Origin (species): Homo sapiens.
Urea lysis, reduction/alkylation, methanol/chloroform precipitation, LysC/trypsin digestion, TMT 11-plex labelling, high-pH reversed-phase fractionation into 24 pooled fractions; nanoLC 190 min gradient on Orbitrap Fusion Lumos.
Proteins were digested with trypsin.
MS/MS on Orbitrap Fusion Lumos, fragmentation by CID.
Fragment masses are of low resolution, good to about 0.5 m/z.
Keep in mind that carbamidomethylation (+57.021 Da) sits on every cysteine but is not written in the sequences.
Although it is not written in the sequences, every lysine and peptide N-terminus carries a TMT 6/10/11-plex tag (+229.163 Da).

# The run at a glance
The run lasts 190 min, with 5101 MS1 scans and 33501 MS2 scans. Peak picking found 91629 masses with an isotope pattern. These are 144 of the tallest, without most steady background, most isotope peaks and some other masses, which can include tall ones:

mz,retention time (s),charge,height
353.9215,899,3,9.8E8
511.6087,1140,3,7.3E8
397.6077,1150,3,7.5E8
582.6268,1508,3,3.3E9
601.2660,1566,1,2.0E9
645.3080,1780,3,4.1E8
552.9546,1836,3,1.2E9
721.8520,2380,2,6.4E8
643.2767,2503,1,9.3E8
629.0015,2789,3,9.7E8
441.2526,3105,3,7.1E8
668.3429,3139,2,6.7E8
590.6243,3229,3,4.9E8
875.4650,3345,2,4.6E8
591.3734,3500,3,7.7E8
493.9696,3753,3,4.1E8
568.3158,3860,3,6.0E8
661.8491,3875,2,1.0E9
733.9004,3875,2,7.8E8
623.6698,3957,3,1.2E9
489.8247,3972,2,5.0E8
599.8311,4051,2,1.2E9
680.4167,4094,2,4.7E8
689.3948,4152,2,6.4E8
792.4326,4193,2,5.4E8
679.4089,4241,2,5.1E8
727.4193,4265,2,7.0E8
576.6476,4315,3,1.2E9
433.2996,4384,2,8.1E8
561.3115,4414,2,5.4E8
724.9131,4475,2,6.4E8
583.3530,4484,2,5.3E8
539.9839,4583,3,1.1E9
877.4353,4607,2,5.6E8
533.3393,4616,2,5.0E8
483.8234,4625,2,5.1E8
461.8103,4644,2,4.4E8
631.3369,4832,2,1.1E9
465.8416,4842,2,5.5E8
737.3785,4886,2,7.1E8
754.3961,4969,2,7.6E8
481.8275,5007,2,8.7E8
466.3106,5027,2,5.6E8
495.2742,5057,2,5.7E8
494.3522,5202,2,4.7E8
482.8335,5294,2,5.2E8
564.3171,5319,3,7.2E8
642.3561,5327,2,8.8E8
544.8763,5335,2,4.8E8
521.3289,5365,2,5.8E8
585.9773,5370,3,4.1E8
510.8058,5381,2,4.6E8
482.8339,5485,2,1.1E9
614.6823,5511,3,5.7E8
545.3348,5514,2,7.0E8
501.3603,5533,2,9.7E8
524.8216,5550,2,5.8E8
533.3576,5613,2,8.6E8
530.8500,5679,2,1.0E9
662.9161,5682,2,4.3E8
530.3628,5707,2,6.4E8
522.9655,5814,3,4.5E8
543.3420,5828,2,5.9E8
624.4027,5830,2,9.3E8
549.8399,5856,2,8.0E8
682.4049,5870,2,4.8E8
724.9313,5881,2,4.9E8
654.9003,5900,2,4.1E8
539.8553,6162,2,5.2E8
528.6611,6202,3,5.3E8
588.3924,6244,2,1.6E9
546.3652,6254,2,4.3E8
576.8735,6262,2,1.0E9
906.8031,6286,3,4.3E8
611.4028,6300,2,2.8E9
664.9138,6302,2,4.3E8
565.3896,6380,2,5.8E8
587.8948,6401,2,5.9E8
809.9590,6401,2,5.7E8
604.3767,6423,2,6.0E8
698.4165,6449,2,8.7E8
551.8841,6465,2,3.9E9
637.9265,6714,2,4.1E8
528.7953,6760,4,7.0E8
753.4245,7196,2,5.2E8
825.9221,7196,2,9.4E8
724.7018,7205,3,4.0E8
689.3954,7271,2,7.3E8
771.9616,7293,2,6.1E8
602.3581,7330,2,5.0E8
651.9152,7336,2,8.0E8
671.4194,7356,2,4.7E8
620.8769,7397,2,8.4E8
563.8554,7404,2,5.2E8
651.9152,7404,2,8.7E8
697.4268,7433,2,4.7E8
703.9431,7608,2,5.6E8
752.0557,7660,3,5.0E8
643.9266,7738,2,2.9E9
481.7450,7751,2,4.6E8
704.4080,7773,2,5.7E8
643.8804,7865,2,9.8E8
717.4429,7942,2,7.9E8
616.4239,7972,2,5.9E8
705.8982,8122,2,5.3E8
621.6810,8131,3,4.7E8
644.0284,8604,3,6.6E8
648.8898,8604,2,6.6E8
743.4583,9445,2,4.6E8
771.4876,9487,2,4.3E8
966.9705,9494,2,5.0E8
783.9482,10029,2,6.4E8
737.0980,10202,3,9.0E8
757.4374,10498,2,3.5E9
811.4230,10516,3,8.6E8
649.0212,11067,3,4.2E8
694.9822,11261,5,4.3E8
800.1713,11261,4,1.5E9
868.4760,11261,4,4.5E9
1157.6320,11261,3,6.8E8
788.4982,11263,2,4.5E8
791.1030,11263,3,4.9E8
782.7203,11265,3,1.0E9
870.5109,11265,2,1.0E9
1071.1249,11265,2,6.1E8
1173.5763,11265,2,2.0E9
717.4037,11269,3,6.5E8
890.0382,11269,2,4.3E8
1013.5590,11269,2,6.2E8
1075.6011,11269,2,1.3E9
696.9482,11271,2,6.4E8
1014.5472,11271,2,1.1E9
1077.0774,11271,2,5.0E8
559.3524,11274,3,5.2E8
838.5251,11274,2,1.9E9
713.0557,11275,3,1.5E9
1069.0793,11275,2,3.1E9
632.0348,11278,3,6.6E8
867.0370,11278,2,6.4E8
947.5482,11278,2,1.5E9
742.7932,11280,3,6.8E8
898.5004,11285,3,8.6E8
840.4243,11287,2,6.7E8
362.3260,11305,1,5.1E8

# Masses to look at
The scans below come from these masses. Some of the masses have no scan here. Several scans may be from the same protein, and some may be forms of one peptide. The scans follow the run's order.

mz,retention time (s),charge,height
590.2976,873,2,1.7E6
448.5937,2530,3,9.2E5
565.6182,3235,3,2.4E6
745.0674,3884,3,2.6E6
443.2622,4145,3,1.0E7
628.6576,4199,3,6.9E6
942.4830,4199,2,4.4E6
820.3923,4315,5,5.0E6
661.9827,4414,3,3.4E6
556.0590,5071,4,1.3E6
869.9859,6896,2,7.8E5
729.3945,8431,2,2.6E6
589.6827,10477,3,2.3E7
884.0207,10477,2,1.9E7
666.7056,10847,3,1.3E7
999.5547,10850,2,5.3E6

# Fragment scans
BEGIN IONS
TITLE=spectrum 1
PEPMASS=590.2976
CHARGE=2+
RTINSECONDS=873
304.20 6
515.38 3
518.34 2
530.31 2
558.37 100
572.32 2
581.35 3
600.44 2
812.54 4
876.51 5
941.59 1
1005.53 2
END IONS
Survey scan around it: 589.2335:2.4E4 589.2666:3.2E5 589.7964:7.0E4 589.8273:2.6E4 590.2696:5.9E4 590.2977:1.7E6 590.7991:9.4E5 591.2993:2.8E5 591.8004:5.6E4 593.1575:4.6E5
Peak identities: y2 (304.20); a3 (572.32); precursor-H2O++ (581.35); b3 (600.44); b5 (876.51); b6 (1005.53)
Interpretation: IQEM(ox)EER (prob. 90%)
From: Formin-binding protein 1 (FNBP1, Q96RU3)

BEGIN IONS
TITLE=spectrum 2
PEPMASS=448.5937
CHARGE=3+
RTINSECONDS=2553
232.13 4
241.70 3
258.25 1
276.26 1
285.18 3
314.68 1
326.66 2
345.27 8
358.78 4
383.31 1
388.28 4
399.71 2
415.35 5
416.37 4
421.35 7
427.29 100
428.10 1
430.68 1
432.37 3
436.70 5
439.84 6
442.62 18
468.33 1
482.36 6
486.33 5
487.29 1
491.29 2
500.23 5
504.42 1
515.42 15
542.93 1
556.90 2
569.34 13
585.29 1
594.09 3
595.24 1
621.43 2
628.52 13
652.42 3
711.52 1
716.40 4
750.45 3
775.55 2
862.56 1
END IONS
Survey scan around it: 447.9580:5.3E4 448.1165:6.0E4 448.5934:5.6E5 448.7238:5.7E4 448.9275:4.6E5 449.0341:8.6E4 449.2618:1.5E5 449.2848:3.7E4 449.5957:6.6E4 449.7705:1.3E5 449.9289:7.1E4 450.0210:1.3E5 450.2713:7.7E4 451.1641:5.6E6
Peak identities: y2 (232.13); y4++ (241.70); y5++ (285.18); y3 (345.27); y6++ (358.78); y7++ (415.35); b2 (416.37); precursor-H2O+++ (442.62); y4 (482.36); b3 (515.42); b8++ (556.90); y5 (569.34); b4 (628.52); y6 (716.40); b5 (775.55); b6 (862.56)
Interpretation: SVVLM(ox)SHLGR (prob. 99%)
From: Phosphoglycerate kinase 1 (PGK1, P00558)

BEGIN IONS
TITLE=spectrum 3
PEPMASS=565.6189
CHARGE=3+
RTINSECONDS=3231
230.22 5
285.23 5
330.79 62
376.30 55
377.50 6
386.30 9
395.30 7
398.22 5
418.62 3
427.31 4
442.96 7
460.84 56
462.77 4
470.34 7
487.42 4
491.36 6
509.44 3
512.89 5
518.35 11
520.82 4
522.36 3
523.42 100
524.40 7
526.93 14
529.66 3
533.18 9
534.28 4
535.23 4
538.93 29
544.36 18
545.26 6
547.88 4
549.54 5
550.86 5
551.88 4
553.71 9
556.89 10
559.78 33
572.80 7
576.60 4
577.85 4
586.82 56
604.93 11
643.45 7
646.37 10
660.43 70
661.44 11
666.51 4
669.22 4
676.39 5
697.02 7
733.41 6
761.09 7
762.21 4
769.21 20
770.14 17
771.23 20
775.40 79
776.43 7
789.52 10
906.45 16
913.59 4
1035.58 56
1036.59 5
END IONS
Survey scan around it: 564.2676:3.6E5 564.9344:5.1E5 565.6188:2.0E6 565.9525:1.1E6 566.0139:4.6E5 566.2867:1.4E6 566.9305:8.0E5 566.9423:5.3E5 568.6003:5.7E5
Peak identities: y3++ or b4++ (330.79); y1 (376.30); y1 isotope (377.50); y4++ (395.30); y5++ (460.84); y6++ or b7++ (518.35); y2 (523.42); y2 isotope (524.40); b3-NH3 (544.36); b3-NH3 isotope (545.26); precursor-H2O+++ (559.78); b8++ (586.82); y3 or b4 (660.43); y9++ (676.39); b5 (775.40); b5 isotope (776.43); y4 (789.52); b6 (906.45); y6 (1035.58); y6 isotope (1036.59)
Interpretation: NGCVDMEHFK (prob. 99%)
From: 2-phosphoxylose phosphatase 1 (PXYLP1, Q8TE99)

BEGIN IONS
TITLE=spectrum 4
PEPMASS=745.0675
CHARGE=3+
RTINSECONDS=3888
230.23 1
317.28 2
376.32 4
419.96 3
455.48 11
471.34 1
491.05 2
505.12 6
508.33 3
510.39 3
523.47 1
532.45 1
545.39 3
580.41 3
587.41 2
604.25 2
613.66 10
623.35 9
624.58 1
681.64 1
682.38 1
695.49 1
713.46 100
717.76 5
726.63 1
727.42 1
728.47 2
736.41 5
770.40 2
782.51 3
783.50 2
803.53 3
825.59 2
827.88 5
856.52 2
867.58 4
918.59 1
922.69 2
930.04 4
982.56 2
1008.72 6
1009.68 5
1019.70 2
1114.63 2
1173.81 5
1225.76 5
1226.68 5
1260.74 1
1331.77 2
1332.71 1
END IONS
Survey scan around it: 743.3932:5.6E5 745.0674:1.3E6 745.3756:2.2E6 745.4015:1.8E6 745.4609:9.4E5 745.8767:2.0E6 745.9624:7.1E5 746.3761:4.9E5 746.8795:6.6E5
Peak identities: y1 (376.32); b5++ (419.96); b6++ (455.48); y3 (580.41); y10++ (613.66); y5 (782.51); y5 isotope (783.50); b7 (1008.72); y10 (1225.76)
Interpretation: THQIEAVPTSSASDGFK (prob. 99%)
From: Sterol carrier protein 2 (SCP2, P22307)

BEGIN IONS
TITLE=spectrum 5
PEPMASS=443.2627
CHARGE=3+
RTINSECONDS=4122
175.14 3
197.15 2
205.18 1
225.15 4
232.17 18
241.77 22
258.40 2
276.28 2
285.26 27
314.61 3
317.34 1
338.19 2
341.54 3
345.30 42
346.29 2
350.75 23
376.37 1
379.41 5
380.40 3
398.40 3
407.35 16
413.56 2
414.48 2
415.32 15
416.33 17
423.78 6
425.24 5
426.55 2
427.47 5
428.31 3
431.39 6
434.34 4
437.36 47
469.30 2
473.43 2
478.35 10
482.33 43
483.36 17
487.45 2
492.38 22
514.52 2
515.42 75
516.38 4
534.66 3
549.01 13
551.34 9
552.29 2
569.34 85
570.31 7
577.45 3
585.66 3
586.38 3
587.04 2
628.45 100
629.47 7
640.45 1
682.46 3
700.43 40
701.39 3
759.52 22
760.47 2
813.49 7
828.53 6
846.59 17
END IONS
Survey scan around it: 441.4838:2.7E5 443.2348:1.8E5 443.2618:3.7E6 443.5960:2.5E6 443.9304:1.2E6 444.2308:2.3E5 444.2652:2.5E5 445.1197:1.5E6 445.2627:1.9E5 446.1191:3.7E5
Against scan 2, the neutral mass is about 15.99 Da lighter. Shared peaks include scan 2's b3, b4, y2, y3, y4, y4++, y5 and y5++. Shifted by that mass, divided by the ion's charge: scan 2's b5 to 759.52, b6 to 846.59, b8++ to 549.01, y6 to 700.43, y6++ to 350.75.
Peak identities: y1 (175.14); y2 (232.17); y4++ (241.77); y5++ (285.26); y3 (345.30); y6++ (350.75); y7++ (407.35); b2 (416.33); b6++ (423.78); precursor-H2O+++ (437.36); y4 (482.33); y4 isotope (483.36); b7++ (492.38); b3 (515.42); b3 isotope (516.38); b8++ (549.01); y5-H2O (551.34); y5 (569.34); y5 isotope (570.31); b9++ (577.45); b4 (628.45); b4 isotope (629.47); y6 (700.43); y6 isotope (701.39); b5 (759.52); b5 isotope (760.47); y7 (813.49); b6-H2O (828.53); b6 (846.59)
Interpretation: SVVLMSHLGR (prob. 99%)
From: Phosphoglycerate kinase 1 (PGK1, P00558)

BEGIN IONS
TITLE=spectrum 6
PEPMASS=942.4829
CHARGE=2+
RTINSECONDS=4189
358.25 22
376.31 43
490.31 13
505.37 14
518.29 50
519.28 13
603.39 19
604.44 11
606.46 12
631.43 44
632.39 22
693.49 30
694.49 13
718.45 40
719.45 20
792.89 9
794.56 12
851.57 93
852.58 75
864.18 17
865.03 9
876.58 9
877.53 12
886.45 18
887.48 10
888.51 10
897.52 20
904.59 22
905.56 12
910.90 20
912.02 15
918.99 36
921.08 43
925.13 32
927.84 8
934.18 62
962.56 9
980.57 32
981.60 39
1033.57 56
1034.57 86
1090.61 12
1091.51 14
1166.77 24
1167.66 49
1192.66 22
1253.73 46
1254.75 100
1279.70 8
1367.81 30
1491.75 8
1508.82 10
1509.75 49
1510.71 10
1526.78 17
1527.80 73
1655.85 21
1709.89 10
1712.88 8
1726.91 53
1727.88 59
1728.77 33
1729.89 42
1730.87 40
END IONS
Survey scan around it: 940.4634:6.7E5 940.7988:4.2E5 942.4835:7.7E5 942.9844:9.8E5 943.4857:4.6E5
Peak identities: b1 (358.25); y1 (376.31); a2 (490.31); y2 (505.37); b2 (518.29); b2 isotope (519.28); a3 (603.39); y3 (606.46); b3 (631.43); b3 isotope (632.39); y4 (693.49); y4 isotope (694.49); b4 (718.45); b4 isotope (719.45); y5 (794.56); y6 (851.57); a5 (876.58); b5-H2O (886.45); b5 (904.59); b5 isotope (905.56); y7-H2O (962.56); y7 (980.57); b6 (1033.57); b7 (1090.61); y8 (1166.77); y9 (1253.73); b11-NH3 (1491.75); b11 or y11-H2O (1508.82); y11 (1526.78)
Interpretation: QCISWEGTSTEK (prob. 99%)
From: Nuclear exosome regulator NRDE2 (NRDE2, Q9H7Z3)

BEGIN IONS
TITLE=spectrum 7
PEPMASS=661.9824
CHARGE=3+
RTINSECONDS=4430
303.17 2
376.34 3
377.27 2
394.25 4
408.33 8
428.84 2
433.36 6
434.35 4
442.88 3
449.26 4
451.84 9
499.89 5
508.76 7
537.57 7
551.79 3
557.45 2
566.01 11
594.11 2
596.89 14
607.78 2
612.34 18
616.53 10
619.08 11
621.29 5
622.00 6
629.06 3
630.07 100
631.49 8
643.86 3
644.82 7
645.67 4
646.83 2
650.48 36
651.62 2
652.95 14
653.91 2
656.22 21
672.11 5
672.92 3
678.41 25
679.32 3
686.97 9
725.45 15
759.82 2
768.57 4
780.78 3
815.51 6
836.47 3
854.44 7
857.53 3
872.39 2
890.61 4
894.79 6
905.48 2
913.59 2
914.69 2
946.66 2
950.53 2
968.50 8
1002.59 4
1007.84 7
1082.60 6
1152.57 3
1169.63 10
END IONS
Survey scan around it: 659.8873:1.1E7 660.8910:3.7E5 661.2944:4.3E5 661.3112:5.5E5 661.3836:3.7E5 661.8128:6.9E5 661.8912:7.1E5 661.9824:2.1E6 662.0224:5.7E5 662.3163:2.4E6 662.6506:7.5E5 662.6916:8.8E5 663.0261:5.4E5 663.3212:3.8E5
Peak identities: b5++ (408.33); y3 (449.26); b6++ (451.84); b8++ (566.01); y4 (612.34); b9++ (630.07); a4 (650.48); precursor-H2O+++ (656.22); b4 (678.41); b4 isotope (679.32); b10++ (686.97); y5 (725.45); b11++ (768.57); b5 (815.51); y6-H2O (836.47); y6 (854.44); b13++ (905.48); y7-H2O (950.53); y7 (968.50); y8 (1082.60); y9-NH3 (1152.57); y9 (1169.63)
Interpretation: FGPFHSNNEIYCNR (prob. 99%)
From: Kelch domain-containing protein 3 (KLHDC3, Q9BQ90)

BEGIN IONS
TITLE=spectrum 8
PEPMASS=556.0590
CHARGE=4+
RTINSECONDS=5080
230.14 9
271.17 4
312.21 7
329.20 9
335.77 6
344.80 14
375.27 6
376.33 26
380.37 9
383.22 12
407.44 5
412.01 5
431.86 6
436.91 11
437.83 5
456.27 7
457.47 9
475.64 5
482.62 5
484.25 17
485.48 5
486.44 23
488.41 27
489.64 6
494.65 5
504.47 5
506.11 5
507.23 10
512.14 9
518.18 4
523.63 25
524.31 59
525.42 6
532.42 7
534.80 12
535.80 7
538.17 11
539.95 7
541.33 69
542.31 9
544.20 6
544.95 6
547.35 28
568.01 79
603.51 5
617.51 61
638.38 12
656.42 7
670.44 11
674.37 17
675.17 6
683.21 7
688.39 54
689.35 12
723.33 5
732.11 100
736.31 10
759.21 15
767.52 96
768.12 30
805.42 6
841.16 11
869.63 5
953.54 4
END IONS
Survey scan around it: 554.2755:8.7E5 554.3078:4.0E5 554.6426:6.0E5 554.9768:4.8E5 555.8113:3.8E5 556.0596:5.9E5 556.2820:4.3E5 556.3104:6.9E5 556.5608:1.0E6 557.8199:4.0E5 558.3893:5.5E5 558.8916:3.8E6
Peak identities: y5++ (271.17); y2 (312.21); y6++ (344.80); y7++ (380.37); y3 (383.22); b4++ (436.91); y4 (484.25); b5++ or y9-NH3++ (486.44); y9++ (494.65); y5-NH3 (524.31); y5-NH3 isotope (525.42); y5 (541.33); y5 isotope (542.31); y10++ (544.20); b6++ (568.01); b7++ (617.51); y6-H2O (670.44); b8++ (674.37); y6 (688.39); y6 isotope (689.35); b9++ (732.11); b10++ (767.52); b11++ (841.16); b12++ (869.63); b5-H2O (953.54)
Interpretation: KLGDVYVNDAFGTAHR (prob. 99%)
From: Phosphoglycerate kinase 1 (PGK1, P00558) (or a close relative)

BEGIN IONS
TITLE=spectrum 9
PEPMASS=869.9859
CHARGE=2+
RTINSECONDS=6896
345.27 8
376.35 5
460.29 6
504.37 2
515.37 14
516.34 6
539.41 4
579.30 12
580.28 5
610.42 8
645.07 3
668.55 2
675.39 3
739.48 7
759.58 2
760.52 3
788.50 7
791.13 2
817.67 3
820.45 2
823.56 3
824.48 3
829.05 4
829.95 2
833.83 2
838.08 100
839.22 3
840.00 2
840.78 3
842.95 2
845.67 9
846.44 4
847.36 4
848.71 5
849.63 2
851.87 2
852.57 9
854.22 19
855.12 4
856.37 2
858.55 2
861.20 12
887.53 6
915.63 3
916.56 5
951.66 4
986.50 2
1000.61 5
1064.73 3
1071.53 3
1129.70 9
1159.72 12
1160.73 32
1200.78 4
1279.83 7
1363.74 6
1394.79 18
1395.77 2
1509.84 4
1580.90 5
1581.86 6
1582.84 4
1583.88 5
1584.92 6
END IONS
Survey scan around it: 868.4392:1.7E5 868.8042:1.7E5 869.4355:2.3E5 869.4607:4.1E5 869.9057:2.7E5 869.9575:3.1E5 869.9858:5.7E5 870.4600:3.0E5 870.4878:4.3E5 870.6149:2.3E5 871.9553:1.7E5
Peak identities: b1 (345.27); y1 (376.35); b2 (460.29); y2 (539.41); y3 (610.42); b4 (675.39); y4 (739.48); a5 (760.52); b5 (788.50); y5 (852.57); precursor-H2O++ (861.20); b6 (887.53); y6 (951.66); b7 (1000.61); y7 (1064.73); b8 (1129.70); b9 (1200.78); y9 (1279.83); b10 (1363.74); y10 (1394.79); y10 isotope (1395.77)
Interpretation: N(deam)DSQLVIEAYK (prob. 99%)
From: Formin-binding protein 1 (FNBP1, Q96RU3)

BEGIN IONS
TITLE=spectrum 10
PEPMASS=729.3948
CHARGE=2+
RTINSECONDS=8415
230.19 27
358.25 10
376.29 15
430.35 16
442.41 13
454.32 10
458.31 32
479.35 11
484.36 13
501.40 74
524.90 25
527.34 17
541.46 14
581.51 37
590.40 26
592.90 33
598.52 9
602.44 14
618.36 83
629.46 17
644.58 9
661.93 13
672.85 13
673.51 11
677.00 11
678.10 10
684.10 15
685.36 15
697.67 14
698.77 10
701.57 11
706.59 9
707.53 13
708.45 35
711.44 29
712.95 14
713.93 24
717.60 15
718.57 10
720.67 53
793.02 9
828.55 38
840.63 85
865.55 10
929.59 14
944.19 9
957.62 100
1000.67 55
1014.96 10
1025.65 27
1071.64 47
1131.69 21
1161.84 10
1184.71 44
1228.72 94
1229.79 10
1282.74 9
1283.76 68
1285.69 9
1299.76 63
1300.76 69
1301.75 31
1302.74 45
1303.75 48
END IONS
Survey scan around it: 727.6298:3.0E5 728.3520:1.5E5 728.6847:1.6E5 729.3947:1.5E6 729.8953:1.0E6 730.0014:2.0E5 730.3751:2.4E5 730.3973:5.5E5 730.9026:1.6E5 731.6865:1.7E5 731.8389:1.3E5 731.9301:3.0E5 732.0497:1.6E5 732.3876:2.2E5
Peak identities: a2 (430.35); b2 (458.31); y4-NH3 (484.36); y4 (501.40); a3 (590.40); b3 (618.36); precursor-H2O++ (720.67); b5 (828.55); y7 (840.63); a6 (929.59); b6 (957.62); y8 (1000.67); b7 (1071.64); y9 (1131.69); b8 (1184.71); b9 (1283.76)
Interpretation: PMCPLENLVR (prob. 99%)
From: 2-phosphoxylose phosphatase 1 (PXYLP1, Q8TE99)

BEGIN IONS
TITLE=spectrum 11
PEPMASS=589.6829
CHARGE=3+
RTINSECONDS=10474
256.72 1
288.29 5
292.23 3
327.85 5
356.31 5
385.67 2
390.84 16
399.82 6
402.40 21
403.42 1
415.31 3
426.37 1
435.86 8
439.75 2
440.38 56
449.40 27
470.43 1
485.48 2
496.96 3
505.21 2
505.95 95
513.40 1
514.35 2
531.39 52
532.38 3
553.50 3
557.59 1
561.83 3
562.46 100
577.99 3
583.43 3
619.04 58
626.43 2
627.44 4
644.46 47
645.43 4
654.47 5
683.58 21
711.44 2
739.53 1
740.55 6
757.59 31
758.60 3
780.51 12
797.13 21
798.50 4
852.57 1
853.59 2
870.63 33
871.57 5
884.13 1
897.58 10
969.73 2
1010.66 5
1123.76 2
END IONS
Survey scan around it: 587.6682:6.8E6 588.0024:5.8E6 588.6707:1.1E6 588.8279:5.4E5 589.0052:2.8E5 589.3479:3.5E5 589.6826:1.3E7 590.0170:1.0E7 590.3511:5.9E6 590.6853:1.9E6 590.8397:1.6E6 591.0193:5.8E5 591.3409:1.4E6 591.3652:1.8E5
Peak identities: y2 (288.29); b7-H2O++ (390.84); b7++ (399.82); y3 (402.40); y3 isotope (403.42); b2 (415.31); y7++ (435.86); b8-H2O++ (440.38); b8++ (449.40); b9-H2O++ (496.96); b9++ (505.95); y4-NH3 (514.35); y4 (531.39); y4 isotope (532.38); b10-H2O++ (553.50); b10++ (562.46); b4 (583.43); b11++ (619.04); y5-NH3 (627.44); y5 (644.46); y5 isotope (645.43); b5 (654.47); b12++ (683.58); b6 (711.44); y6 (757.59); y6 isotope (758.60); b7-H2O (780.51); b14++ (797.13); b7 (798.50); y7-NH3 (853.59); y7 (870.63); y7 isotope (871.57); b8 (897.58); y8 (969.73); b9 (1010.66); b10 (1123.76)
Interpretation: ANPAAGSVILLENLR (prob. 99%)
From: Phosphoglycerate kinase 1 (PGK1, P00558)

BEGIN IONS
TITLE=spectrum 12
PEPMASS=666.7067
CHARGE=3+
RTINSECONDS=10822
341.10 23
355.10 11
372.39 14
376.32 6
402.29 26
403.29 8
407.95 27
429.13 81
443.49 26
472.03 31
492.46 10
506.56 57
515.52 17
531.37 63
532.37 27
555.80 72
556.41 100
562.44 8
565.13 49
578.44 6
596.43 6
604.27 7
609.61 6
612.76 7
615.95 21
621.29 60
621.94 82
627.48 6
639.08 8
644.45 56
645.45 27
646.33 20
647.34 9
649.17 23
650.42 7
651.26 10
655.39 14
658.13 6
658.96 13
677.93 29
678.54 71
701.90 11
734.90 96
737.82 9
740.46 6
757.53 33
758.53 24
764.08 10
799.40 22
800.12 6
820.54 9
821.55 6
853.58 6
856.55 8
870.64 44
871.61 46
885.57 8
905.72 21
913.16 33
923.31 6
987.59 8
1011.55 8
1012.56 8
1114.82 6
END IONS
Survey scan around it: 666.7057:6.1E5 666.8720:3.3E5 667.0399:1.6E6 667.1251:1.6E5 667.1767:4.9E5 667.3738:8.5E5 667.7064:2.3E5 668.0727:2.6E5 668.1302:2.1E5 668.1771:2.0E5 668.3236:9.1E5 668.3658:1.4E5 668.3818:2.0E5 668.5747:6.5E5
Against scan 11, the neutral mass is about 231.07 Da heavier. The peaks in common include scan 11's y3, y4, y5, y6 and y7. Moved by the same mass, divided by the ion's charge: scan 11's b5 to 885.57 (b7 here), b7++ to 515.52 (b9++ here), b8++ to 565.13 (b10++ here), b9++ to 621.29 (b11++ here), b10++ to 677.93 (b12++ here).
Peak identities: b5++ (372.39); y3 (402.29); y3 isotope (403.29); b6++ (407.95); b8++ (472.03); b9-H2O++ (506.56); b9++ (515.52); y4 (531.37); b10-H2O++ (555.80); b10++ (565.13); b11++ (621.29); y5-NH3 (627.48); y5 (644.45); y5 isotope (645.45); b12++ (677.93); b13++ (734.90); y6-NH3 (740.46); y6 (757.53); b14++ (799.40); y7-NH3 (853.58); y7 (870.64); b7 (885.57); b9-H2O (1011.55); b9-NH3 (1012.56)
Interpretation: ACANPAAGSVILLENLR (prob. 99%)
From: Phosphoglycerate kinase 1 (PGK1, P00558)

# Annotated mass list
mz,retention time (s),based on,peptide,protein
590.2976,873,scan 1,IQEM(ox)EER,FNBP1
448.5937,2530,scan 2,SVVLM(ox)SHLGR,PGK1
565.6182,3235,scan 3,NGCVDMEHFK,PXYLP1
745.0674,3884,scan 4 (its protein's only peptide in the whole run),THQIEAVPTSSASDGFK,SCP2 (rests on one peptide)
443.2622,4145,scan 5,SVVLMSHLGR,PGK1
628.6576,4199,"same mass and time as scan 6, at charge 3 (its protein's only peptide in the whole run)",QCISWEGTSTEK,NRDE2 (rests on one peptide)
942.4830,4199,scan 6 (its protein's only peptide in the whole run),QCISWEGTSTEK,NRDE2 (rests on one peptide)
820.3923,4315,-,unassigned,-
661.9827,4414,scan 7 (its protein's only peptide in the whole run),FGPFHSNNEIYCNR,KLHDC3 (rests on one peptide)
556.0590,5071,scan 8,KLGDVYVNDAFGTAHR,PGK1 (or a close relative)
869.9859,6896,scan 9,N(deam)DSQLVIEAYK,FNBP1
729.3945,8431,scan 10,PMCPLENLVR,PXYLP1
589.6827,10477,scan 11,ANPAAGSVILLENLR,PGK1
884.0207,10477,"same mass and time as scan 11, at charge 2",ANPAAGSVILLENLR,PGK1
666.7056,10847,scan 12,ACANPAAGSVILLENLR,PGK1
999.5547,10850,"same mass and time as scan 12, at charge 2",ACANPAAGSVILLENLR,PGK1

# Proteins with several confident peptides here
- Scans 1 and 9: 2 peptides of Formin-binding protein 1 (FNBP1, Q96RU3). These scans cover residues 216-222 and 263-273 of its 617 residues.
- Scans 2, 5, 8, 11 and 12: 4 peptides of Phosphoglycerate kinase 1 (PGK1, P00558). These scans cover residues 57-66, 107-123 and 156-171 of its 417 residues. 1 of the peptides could also come from a close relative.
- Scans 3 and 10: 2 peptides of 2-phosphoxylose phosphatase 1 (PXYLP1, Q8TE99). These scans cover residues 313-322 and 445-454 of its 480 residues.